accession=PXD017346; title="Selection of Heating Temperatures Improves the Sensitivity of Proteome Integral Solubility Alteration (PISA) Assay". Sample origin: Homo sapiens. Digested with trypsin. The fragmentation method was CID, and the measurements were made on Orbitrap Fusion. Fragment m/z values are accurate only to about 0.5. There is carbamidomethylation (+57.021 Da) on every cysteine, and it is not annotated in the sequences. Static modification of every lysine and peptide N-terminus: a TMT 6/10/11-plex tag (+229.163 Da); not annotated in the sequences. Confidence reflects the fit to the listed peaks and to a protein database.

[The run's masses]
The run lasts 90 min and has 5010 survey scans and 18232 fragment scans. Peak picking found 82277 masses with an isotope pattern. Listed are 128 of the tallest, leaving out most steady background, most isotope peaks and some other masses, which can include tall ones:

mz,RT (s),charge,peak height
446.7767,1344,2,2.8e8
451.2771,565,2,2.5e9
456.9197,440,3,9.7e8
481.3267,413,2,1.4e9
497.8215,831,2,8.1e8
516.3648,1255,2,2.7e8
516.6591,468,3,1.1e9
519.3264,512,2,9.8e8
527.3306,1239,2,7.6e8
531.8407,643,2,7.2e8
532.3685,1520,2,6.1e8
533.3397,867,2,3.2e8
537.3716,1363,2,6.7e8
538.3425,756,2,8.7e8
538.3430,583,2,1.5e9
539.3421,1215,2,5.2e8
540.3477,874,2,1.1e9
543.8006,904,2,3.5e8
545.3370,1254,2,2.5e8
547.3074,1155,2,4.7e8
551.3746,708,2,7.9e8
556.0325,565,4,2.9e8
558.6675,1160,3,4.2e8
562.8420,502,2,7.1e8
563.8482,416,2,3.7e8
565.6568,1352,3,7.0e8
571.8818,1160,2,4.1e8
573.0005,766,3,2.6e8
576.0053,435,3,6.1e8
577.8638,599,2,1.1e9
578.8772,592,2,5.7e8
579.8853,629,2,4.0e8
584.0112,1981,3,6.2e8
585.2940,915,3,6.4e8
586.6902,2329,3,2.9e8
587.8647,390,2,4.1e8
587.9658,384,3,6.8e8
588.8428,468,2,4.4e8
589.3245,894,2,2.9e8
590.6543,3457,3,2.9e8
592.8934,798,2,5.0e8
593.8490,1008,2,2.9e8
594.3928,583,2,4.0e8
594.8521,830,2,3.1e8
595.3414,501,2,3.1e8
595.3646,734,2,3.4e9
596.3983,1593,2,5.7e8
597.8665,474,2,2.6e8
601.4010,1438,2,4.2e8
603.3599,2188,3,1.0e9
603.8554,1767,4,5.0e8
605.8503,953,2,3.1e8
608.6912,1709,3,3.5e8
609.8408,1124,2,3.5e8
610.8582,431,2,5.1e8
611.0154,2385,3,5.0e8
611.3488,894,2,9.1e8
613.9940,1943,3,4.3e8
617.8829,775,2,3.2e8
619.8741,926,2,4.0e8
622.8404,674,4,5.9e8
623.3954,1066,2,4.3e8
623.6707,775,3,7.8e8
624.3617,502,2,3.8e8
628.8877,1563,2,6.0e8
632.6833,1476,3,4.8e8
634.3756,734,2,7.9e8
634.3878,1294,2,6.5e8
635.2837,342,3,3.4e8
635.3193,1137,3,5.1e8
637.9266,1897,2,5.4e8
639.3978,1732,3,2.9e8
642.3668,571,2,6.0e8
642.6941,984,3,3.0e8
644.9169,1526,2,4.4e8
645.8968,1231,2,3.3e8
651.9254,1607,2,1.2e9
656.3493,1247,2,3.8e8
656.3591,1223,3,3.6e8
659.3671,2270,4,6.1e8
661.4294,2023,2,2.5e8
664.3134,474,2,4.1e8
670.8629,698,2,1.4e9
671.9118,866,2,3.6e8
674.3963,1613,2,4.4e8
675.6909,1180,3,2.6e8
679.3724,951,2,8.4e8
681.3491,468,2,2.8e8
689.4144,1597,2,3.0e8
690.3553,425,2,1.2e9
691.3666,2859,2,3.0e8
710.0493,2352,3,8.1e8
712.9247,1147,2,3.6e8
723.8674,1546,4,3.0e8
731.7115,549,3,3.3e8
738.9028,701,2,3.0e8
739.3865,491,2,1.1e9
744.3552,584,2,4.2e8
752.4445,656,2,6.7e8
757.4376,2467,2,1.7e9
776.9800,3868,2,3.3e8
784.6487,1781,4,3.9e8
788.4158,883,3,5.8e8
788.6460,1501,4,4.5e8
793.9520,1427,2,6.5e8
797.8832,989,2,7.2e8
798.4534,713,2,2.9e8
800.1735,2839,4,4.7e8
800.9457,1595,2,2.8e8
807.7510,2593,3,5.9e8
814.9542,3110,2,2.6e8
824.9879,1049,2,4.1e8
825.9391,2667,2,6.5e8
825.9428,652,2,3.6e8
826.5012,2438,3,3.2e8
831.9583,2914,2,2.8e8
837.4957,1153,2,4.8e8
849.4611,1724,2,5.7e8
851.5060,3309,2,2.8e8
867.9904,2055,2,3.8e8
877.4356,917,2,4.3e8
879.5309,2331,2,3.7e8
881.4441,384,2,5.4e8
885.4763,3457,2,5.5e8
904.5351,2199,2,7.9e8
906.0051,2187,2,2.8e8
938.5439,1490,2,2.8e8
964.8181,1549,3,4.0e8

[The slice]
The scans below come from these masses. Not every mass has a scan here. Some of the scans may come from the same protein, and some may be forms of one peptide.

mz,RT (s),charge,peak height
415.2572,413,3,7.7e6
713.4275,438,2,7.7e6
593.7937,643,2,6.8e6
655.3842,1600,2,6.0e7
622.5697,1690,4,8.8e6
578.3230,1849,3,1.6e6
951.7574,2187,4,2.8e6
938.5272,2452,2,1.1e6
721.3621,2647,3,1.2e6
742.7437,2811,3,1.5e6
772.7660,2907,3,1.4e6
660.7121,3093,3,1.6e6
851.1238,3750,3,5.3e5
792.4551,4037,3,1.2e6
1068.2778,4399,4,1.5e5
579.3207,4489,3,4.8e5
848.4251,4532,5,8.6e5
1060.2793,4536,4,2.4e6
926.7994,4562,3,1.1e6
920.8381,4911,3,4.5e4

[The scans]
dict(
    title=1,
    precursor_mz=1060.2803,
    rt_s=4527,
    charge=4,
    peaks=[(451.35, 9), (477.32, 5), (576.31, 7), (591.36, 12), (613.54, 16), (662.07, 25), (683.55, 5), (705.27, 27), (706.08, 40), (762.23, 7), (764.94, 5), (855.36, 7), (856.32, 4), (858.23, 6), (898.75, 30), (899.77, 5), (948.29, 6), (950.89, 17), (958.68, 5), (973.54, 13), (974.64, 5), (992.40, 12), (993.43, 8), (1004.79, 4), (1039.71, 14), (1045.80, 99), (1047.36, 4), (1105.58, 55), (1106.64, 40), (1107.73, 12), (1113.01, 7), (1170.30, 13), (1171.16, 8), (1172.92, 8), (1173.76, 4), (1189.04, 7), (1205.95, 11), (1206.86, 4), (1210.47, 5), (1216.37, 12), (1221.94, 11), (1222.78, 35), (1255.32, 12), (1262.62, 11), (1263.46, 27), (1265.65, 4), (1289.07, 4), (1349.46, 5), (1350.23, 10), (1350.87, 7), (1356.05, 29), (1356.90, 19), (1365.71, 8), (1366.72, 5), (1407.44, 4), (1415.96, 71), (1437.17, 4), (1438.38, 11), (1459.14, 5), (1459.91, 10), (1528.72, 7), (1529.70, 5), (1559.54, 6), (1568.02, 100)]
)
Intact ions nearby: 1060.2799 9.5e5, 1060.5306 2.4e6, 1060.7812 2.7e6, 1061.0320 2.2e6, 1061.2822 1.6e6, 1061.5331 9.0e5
Candidate: VFDPSCGLPYYWNADTDLVSWLSPHDPNSVVTK
Confidence: very strong
Marked peaks: y2 477.32, y3 576.31, y7 973.54, y9++ 613.54, y10++ 662.07, y11++ 705.27, y14++ 898.75, y16++ 1004.79, y19++ 1170.30, y20++ 1205.95, y21++ 1262.62, y22++ 1356.05, y23++ 1437.17, y23+++ 958.68, y31+++ 1255.32, b3 591.36, b7 992.40, b8 1105.58, b10 1365.71, b11 1528.72, b19++ 1221.94, b20++ 1265.65, y7 isotope 974.64, b7 isotope 993.43, b8 isotope 1106.64, b10 isotope 1366.72, b11 isotope 1529.70

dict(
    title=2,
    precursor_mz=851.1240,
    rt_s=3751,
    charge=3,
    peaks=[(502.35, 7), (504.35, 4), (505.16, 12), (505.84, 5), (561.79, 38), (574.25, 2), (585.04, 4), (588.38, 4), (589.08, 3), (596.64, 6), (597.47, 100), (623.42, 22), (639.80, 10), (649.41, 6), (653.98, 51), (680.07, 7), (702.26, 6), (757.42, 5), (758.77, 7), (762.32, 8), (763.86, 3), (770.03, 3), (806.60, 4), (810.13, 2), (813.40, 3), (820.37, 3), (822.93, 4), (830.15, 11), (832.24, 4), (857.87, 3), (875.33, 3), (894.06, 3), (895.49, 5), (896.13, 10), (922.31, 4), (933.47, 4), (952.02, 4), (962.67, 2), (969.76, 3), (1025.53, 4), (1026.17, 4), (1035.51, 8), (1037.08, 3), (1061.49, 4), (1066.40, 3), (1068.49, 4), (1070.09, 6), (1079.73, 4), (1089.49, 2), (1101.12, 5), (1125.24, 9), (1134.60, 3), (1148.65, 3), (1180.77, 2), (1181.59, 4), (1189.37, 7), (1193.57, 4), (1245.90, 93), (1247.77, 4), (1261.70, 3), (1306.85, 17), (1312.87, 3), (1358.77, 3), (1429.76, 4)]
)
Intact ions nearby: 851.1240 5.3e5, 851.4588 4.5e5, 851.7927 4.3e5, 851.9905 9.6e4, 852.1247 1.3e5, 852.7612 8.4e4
Candidate: DALLDHDLALPLCLLM(ox)AQQR
Confidence: very strong
Marked peaks: y4 502.35, y5 649.41, y6 762.32, y8 1035.51, y9 1148.65, y10 1245.90, y10++ 623.42, y11 1358.77, y11++ 680.07, y12 1429.76, b5 757.42, b7++ 505.16, b8++ 561.79, b9 1193.57, b9++ 597.47, b10 1306.85, b10++ 653.98, b18++ 1125.24, b19++ 1189.37

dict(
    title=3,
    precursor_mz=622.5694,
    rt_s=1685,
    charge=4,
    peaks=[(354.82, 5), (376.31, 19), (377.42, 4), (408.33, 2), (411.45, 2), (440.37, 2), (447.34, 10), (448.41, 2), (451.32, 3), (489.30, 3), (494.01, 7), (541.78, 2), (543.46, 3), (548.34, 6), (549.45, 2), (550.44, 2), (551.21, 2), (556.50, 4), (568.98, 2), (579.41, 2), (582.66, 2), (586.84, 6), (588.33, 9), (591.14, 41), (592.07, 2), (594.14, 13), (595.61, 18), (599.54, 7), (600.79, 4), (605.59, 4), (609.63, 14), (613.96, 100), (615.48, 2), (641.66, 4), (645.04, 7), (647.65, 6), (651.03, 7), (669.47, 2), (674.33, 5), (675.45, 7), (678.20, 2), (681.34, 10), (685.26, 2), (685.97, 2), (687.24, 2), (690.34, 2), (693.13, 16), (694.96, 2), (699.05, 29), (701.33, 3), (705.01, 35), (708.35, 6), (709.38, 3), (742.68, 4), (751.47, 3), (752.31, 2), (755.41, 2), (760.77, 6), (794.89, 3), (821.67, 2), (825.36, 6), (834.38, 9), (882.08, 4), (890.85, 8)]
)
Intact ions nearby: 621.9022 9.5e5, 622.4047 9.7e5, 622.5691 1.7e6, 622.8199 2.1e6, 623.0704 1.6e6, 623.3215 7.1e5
Candidate: MANAGPNTNGSQFFICTAK
Confidence: strong
Marked peaks: y1 376.31, y2 447.34, y3 548.34, y4 708.35, b5 674.33, b14++ 834.38, b11-H2O++ 613.96, y1 isotope 377.42, y2 isotope 448.41, y3 isotope 549.45, y4 isotope 709.38

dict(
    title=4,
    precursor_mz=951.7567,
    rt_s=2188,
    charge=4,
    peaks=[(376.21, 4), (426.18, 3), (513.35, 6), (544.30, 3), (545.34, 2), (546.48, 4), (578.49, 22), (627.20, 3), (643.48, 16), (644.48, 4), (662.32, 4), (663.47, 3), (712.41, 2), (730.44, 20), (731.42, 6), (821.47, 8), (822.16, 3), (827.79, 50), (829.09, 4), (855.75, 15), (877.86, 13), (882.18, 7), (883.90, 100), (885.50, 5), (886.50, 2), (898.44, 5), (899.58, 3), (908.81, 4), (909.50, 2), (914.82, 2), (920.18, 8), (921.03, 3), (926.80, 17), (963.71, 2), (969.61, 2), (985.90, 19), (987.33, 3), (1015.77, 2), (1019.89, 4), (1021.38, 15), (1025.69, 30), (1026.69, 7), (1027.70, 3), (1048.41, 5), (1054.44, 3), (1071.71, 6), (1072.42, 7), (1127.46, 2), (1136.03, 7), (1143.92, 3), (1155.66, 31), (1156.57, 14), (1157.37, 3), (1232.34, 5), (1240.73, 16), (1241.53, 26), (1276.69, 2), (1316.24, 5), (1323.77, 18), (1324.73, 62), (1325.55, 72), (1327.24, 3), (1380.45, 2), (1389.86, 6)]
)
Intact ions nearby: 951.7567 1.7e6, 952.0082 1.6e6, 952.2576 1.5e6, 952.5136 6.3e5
Candidate: NSLVSPAQEPAPLQTAMEPQTTVVHNATDGIK selected as M+1
Confidence: moderate
Alternative assignments: NSLVSPAQEPAPLQTAMEPQTTVVHN(deam)ATDGIK [very weak]
Marked peaks (best match): y3 546.48, y14++ 855.75, y16++ 985.90, y17++ 1021.38, y18++ 1071.71, y21++ 1240.73, y21+++ 827.79, y23++ 1324.73, y23+++ 883.90, y24+++ 926.80, y27+++ 1025.69, b3 544.30, b4 643.48, b5 730.44, b7 898.44, b9 1155.66, b9++ 578.49, b11 1323.77, b5-H2O 712.41, y23-H2O+++ or y23-NH3+++ 877.86, b5 isotope 731.42, b7 isotope 899.58, b9 isotope 1156.57

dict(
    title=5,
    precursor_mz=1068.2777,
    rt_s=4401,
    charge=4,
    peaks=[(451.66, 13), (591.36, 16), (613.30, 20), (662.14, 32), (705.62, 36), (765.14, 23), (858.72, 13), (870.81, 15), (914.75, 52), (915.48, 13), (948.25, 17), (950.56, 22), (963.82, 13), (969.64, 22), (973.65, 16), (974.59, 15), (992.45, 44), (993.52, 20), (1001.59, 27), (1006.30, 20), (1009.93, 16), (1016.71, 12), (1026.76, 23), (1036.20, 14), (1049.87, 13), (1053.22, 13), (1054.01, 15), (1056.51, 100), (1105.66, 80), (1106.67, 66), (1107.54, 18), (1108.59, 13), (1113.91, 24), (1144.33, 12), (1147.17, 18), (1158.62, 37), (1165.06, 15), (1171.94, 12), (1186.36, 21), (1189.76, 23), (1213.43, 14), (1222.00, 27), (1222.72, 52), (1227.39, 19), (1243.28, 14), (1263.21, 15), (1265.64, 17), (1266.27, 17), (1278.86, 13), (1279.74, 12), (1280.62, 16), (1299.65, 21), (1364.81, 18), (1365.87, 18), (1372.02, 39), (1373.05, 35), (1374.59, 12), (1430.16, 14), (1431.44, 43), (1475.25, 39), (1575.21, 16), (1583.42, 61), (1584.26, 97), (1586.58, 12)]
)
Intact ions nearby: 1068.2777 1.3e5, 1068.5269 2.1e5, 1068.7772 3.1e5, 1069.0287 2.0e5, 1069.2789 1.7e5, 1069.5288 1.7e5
Against scan 1, the neutral mass is about 31.99 Da heavier. The peaks in common include that scan's b3, b7, b8, y7, y9++, y10++ and y11++. Moved by the same mass, divided by the ion's charge: scan 1's y19++ to 1186.36, y21++ to 1278.86, y22++ to 1372.02.
Candidate: VFDPSCGLPYYWNADTDLVSW(diox)LSPHDPNSVVTK
Confidence: strong
Marked peaks: y7 973.65, y9++ 613.30, y10++ 662.14, y11++ 705.62, y19++ 1186.36, y21++ 1278.86, y22++ 1372.02, y25++ 1583.42, y30+++ 1227.39, b3 591.36, b7 992.45, b8 1105.66, b21++ 1374.59, b22++ 1431.44, y14++ or y22+++ 914.75, b19++ or y20++ 1222.00, b20++ or y31+++ 1265.64, b7 isotope 993.52, b8 isotope 1106.67

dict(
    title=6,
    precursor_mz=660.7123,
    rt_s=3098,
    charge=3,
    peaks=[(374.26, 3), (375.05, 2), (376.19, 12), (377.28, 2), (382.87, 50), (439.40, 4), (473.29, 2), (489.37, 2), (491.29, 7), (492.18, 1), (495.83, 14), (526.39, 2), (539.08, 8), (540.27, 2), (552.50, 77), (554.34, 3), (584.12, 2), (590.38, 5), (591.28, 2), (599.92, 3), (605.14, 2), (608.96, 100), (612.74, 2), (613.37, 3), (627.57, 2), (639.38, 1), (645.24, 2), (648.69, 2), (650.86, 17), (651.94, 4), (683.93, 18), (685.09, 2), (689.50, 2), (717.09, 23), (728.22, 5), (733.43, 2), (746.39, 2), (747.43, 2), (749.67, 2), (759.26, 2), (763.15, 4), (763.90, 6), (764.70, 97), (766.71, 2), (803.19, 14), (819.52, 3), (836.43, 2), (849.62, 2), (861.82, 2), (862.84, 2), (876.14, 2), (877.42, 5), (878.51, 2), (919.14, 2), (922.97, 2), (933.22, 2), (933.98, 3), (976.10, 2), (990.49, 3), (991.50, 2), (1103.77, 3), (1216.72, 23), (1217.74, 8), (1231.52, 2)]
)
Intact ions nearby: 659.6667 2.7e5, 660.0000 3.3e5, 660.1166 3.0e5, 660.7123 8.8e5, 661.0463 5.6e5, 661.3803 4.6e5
Candidate: FADAVQELLPQYK
Confidence: very strong
Marked peaks: y1 376.19, y2 539.08, y4 764.70, y4++ 382.87, y5 877.42, y5++ 439.40, b8++ 552.50, b9 1216.72, b9++ 608.96, b12++ 803.19, b9-H2O++ 599.92, y6++ or b7++ 495.83, y2 isotope 540.27, y5 isotope 878.51, b9 isotope 1217.74

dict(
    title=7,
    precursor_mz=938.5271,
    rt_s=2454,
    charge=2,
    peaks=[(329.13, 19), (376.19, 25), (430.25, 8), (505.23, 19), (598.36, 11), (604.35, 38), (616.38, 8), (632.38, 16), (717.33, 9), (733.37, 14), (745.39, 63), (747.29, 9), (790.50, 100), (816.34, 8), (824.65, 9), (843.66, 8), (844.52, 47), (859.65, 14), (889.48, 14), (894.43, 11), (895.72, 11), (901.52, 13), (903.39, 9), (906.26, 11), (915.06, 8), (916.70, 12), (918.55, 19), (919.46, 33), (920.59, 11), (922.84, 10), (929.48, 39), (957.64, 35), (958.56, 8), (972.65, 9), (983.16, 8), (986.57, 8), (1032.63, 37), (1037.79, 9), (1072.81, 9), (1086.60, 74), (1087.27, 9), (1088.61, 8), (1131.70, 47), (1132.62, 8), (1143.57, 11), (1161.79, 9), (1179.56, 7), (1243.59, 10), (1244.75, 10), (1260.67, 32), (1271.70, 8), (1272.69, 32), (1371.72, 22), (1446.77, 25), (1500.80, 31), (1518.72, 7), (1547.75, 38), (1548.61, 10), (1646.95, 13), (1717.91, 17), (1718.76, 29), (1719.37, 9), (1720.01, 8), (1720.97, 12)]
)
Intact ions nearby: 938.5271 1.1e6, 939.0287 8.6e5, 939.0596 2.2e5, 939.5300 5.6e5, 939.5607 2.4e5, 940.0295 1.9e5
Candidate: VTWEVLEGEVEK
Confidence: very strong
Marked peaks: y1 376.19, y2 505.23, y3 604.35, y4 733.37, y5 790.50, y6 919.46, y7 1032.63, y8 1131.70, y9 1260.67, y10 1446.77, y11 1547.75, b1 329.13, b2 430.25, b3 616.38, b4 745.39, b5 844.52, b6 957.64, b7 1086.60, b8 1143.57, b9 1272.69, b10 1371.72, b11 1500.80, y6-H2O 901.52, y9-NH3 1243.59, b3-H2O 598.36, a4 717.33, a5 816.34, prec-H2O++ 929.48, y6 isotope 920.59, b6 isotope 958.56, y8 isotope 1132.62, y9-NH3 isotope 1244.75, y11 isotope 1548.61

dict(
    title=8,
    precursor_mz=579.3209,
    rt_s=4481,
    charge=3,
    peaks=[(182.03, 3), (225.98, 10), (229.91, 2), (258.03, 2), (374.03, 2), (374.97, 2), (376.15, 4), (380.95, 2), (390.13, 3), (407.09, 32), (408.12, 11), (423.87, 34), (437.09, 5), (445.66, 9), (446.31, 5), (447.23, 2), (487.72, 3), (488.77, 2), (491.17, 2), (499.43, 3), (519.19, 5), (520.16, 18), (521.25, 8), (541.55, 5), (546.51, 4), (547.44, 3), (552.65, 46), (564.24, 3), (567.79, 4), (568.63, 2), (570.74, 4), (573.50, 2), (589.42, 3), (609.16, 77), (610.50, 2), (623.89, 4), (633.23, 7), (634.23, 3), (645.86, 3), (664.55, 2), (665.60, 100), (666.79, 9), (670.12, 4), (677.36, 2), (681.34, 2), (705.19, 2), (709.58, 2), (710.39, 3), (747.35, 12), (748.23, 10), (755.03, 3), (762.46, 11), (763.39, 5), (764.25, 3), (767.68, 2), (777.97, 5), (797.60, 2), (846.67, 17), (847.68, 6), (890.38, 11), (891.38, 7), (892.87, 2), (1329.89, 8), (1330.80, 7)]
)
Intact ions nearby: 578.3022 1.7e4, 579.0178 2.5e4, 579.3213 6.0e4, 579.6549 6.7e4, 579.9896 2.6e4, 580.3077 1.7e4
Candidate: LFADAVQELLPQY
Confidence: very strong
Marked peaks: y1 182.03, y3 407.09, y4 520.16, y5 633.23, y6 762.46, y7 890.38, b5 747.35, b6 846.67, b6++ 423.87, b7++ 487.72, b8++ 552.65, b9++ 609.16, b10 1329.89, b10++ 665.60, b12++ 777.97, y3-NH3 390.13, y3 isotope 408.12, y4 isotope 521.25, y5 isotope 634.23, y6 isotope 763.39, b6 isotope 847.68, y7 isotope 891.38, b10 isotope 1330.80

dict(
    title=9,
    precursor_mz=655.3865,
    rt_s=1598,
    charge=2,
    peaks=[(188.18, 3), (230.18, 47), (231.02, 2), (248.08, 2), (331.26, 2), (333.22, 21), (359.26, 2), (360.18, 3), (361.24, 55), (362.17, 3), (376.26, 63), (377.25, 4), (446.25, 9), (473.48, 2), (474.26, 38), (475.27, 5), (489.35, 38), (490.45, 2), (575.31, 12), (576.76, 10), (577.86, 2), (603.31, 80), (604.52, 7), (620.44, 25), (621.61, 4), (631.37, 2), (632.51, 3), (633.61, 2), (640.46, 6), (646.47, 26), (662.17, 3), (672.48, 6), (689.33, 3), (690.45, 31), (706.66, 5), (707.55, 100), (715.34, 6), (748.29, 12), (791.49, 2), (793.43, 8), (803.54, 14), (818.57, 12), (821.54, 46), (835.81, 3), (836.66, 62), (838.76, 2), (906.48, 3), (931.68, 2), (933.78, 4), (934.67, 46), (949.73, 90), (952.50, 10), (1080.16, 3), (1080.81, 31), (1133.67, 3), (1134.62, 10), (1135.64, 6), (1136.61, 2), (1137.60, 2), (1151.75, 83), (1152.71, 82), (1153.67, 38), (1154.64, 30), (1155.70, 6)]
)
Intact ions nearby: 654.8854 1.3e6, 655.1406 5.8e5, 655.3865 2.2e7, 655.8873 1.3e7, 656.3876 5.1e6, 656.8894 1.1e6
Candidate: MLEAM(ox)IK
Confidence: moderate
Marked peaks: y1 376.26, y2 489.35, y4 707.55, y5 836.66, y6 949.73, b1 361.24, b2 474.26, b3 603.31, b5 821.54, b6 934.67, y5-H2O 818.57, y6-H2O 931.68, b5-H2O 803.54, a1 333.22, a2 446.25, a3 575.31, a5 793.43, a6 906.48, prec-H2O++ 646.47, b1 isotope 362.17, y1 isotope 377.25, b2 isotope 475.27, y2 isotope 490.45

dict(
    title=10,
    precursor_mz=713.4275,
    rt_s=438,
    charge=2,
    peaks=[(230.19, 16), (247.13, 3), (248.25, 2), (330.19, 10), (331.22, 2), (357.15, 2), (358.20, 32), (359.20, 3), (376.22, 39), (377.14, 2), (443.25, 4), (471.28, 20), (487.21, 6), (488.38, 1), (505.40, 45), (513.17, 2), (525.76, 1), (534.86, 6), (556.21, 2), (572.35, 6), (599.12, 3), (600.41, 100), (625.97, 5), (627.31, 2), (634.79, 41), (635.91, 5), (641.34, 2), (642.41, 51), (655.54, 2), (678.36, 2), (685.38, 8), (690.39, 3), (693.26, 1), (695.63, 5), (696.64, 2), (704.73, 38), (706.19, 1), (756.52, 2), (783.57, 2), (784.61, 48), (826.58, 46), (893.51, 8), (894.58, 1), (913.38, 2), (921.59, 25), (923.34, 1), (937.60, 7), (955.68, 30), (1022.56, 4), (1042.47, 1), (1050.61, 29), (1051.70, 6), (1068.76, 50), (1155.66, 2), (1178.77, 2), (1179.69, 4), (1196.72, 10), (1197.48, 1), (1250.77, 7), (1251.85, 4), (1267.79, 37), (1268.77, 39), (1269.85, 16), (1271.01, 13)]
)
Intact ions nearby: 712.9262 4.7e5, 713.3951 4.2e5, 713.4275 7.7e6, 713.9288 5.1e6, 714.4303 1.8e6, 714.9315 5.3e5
Candidate: QLEIAHEK
Confidence: very strong
Marked peaks: y1 376.22, y2 505.40, y3 642.41, y5 826.58, y6 955.68, y7 1068.76, y7++ 534.86, b1 358.20, b2 471.28, b3 600.41, b5 784.61, b6 921.59, b7 1050.61, y6-H2O 937.60, a1 330.19, a2 443.25, a3 572.35, a4 685.38, a6 893.51, a7 1022.56, prec-H2O++ 704.73, b1 isotope 359.20, y1 isotope 377.14

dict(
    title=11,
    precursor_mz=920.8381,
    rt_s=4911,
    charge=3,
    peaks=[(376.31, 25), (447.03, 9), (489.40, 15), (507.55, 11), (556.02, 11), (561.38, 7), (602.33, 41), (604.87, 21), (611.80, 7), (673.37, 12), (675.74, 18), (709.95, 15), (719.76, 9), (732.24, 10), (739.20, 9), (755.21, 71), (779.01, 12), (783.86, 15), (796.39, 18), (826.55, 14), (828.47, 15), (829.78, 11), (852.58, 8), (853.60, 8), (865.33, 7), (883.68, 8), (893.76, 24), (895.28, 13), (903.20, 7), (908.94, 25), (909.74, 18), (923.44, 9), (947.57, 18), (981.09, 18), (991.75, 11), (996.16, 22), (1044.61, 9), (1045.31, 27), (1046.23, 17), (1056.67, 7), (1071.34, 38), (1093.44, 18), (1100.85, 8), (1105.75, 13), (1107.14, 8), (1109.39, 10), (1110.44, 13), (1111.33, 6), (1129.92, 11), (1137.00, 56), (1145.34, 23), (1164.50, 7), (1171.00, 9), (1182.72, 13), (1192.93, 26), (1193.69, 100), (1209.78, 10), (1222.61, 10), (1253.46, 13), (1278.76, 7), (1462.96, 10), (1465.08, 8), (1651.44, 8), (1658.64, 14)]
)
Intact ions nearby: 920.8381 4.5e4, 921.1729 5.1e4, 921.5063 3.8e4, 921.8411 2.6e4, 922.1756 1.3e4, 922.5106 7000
Candidate: GLGGPGAIAWISQAFDDDSALLK
Confidence: strong
Marked peaks: y1 376.31, y2 489.40, y3 602.33, y4 673.37, y8 1105.75, y13++ 826.55, b8 852.58, b9 923.44, b11 1222.61, b11++ 611.80, b13++ 719.76, b14++ 755.21, b15++ 828.47, b19++ 1044.61, b21++ 1137.00, b20-H2O++ 1071.34

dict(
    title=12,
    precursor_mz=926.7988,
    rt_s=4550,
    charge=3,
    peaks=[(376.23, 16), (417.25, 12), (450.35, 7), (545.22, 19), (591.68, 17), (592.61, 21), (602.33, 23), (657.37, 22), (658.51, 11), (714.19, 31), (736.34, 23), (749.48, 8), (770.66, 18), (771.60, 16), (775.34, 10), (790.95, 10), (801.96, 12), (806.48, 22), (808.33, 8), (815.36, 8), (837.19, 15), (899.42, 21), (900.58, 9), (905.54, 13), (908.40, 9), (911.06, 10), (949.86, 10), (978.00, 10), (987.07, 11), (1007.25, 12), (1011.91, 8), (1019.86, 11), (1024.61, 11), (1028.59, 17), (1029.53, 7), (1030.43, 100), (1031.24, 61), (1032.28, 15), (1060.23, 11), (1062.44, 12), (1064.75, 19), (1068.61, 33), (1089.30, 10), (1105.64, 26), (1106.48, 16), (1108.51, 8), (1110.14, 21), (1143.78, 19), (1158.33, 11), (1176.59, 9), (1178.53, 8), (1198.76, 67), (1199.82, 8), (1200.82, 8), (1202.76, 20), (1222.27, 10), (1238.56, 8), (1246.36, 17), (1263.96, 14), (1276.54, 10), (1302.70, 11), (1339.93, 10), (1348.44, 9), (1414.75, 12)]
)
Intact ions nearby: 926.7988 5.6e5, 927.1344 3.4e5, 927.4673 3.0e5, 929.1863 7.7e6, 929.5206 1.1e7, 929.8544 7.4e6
Candidate: EGAGELLEGISEGMAGLEGFGQELR
Confidence: strong
Marked peaks: y3 417.25, y4 545.22, y5 602.33, y6 749.48, y7 806.48, y10 1105.64, y11 1176.59, y15++ 790.95, b7 899.42, b7++ 450.35, b8 1028.59, b10 1198.76, b12 1414.75, b13++ 736.34, b14++ 801.96, b18++ 987.07, b20++ 1089.30, b23++ 1246.36, b24++ 1302.70, b18-H2O++ 978.00, b21-H2O++ 1108.51, b7 isotope 900.58, b8 isotope 1029.53, y10 isotope 1106.48, b10 isotope 1199.82

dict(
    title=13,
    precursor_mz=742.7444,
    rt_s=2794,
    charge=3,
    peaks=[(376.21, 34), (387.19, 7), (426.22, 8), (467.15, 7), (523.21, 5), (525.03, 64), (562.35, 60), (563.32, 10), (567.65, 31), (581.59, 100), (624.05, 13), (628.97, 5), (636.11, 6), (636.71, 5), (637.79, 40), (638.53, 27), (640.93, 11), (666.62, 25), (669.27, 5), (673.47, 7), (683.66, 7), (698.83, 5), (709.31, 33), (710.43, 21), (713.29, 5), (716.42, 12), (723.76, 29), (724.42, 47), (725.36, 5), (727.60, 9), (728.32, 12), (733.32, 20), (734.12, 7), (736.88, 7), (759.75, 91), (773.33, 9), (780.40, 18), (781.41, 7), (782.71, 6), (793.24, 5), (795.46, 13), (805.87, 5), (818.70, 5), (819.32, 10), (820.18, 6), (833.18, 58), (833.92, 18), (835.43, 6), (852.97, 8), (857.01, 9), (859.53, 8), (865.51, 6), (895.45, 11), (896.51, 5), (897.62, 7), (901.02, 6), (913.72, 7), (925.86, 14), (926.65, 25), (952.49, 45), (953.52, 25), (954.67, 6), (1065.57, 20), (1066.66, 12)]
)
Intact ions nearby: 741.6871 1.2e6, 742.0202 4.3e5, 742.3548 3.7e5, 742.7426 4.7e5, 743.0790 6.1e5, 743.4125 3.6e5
Candidate: PVPLHCDIIGDAFWK
Confidence: very strong
Marked peaks: y1 376.21, y2 562.35, y3 709.31, y4 780.40, y5 895.45, y6 952.49, y7 1065.57, y10++ 727.60, y13++ 901.02, b2 426.22, b3 523.21, b5 773.33, b5++ 387.19, b7++ 525.03, b8++ 581.59, b9++ 637.79, b10++ 666.62, b11++ 723.76, b12++ 759.75, b13++ 833.18, b14++ 925.86, y2 isotope 563.32, y4 isotope 781.41, y5 isotope 896.51, y6 isotope 953.52, y7 isotope 1066.66

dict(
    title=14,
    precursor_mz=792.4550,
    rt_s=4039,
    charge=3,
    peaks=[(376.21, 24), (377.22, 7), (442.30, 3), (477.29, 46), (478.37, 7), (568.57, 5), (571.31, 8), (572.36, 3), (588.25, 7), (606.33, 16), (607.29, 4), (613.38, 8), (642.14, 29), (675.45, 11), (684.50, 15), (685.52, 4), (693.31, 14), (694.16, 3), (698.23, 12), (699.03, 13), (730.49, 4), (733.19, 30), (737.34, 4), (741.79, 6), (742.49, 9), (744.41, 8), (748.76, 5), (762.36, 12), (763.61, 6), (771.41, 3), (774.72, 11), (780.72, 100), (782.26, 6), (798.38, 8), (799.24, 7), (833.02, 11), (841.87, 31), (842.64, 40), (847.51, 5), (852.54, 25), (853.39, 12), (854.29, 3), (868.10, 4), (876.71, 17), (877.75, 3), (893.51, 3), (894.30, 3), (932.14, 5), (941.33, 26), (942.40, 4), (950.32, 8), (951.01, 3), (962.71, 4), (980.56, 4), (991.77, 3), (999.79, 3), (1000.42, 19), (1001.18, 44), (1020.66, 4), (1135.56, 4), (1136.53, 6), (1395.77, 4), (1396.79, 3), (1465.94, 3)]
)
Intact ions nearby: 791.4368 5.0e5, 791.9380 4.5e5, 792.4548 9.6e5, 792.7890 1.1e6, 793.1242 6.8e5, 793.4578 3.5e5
Candidate: IVELPAPADFLSLSSETK
Confidence: very strong
Marked peaks: y1 376.21, y2 477.29, y3 606.33, y4 693.31, y6 893.51, y7 980.56, b2 442.30, b3 571.31, b4 684.50, b6 852.54, b8 1020.66, b9 1135.56, b10++ 642.14, b11 1395.77, b11++ 698.23, b14++ 841.87, b17++ 1000.42, y3-H2O 588.25, y4-H2O 675.45, b12-H2O++ 733.19, b14-H2O++ 833.02, b15-H2O++ 876.71, y12++ or y5-H2O 762.36, y1 isotope 377.22, y2 isotope 478.37, b3 isotope 572.36, y3 isotope 607.29, b4 isotope 685.52, y4 isotope 694.16, b6 isotope 853.39, b11 isotope 1396.79

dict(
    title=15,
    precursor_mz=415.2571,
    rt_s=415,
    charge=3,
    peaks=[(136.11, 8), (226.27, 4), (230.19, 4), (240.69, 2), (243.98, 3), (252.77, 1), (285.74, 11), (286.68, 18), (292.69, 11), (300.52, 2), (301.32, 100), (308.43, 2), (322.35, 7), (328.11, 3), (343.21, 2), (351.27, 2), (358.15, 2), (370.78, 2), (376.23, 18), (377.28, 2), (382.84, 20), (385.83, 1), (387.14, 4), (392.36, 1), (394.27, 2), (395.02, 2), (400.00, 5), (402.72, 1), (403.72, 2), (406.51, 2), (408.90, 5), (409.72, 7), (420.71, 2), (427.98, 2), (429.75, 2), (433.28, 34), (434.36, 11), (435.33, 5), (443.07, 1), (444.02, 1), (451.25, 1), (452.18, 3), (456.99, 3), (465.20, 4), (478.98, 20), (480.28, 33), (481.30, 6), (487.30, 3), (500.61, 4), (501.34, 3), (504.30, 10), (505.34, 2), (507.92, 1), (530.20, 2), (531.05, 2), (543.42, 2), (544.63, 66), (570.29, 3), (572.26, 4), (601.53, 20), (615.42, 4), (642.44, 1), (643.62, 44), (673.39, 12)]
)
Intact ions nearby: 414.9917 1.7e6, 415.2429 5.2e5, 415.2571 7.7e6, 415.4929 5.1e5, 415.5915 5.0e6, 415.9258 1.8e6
Candidate: NWIPAGK
Confidence: very strong
Marked peaks: y1 376.23, y2 433.28, y3 504.30, y4 601.53, y4++ 301.32, b2 530.20, y3-NH3 487.30, a3 615.42, y4-NH3++ or y4-H2O++ 292.69, y1 isotope 377.28, y2 isotope 434.36, y3 isotope 505.34

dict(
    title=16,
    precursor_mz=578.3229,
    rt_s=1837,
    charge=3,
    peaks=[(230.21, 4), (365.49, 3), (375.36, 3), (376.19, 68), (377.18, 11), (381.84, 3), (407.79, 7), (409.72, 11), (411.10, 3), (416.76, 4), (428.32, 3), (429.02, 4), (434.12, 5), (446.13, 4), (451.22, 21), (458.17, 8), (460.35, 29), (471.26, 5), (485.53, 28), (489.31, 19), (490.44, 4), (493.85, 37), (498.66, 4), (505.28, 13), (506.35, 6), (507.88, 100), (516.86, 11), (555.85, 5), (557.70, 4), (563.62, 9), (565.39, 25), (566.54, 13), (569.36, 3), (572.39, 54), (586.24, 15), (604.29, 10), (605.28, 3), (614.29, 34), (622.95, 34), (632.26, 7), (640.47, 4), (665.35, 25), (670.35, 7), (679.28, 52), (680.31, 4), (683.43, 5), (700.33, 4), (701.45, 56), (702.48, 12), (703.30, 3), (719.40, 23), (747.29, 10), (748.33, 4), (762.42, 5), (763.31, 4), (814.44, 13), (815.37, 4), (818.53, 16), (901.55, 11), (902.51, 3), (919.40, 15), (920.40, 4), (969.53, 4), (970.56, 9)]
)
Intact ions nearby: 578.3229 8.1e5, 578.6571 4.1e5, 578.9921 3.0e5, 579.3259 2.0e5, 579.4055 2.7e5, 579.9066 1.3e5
Candidate: unassigned

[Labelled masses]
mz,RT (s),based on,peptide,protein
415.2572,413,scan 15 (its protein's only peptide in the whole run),NWIPAGK,HOMER3 (rests on one peptide)
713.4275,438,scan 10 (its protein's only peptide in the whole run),QLEIAHEK,LRPAP1 (rests on one peptide)
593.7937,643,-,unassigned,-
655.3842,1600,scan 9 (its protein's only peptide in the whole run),MLEAM(ox)IK (uncertain),"MICALL1, if the peptide is right (rests on one peptide)"
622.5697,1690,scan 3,MANAGPNTNGSQFFICTAK,PPIA (or a close relative)
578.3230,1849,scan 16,unassigned,-
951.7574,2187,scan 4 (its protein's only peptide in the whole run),NSLVSPAQEPAPLQTAMEPQTTVVHNATDGIK selected as M+1 (uncertain),"CAMK2G, if the peptide is right (rests on one peptide)"
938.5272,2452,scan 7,VTWEVLEGEVEK,SSB
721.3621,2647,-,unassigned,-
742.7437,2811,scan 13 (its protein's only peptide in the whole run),PVPLHCDIIGDAFWK,THG1L (rests on one peptide)
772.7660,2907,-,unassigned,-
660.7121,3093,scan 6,FADAVQELLPQYK,MCM7
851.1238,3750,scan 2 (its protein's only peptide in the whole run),DALLDHDLALPLCLLM(ox)AQQR,THOC2 (rests on one peptide)
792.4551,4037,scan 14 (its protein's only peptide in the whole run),IVELPAPADFLSLSSETK,EDC4 (rests on one peptide)
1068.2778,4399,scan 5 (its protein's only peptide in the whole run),VFDPSCGLPYYWNADTDLVSW(diox)LSPHDPNSVVTK,PQBP1 (rests on one peptide)
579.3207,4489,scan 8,LFADAVQELLPQY,MCM7
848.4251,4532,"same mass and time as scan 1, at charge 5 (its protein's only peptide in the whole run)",VFDPSCGLPYYWNADTDLVSWLSPHDPNSVVTK,PQBP1 (rests on one peptide)
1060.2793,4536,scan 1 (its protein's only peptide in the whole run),VFDPSCGLPYYWNADTDLVSWLSPHDPNSVVTK,PQBP1 (rests on one peptide)
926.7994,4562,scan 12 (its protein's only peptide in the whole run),EGAGELLEGISEGMAGLEGFGQELR,FHIP1B (rests on one peptide)
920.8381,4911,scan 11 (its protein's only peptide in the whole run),GLGGPGAIAWISQAFDDDSALLK,DOHH (rests on one peptide)

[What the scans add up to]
- Scans 6 and 8: 2 peptides of DNA replication licensing factor MCM7 (MCM7, P33993). These scans cover residues 76-89 of its 719 residues.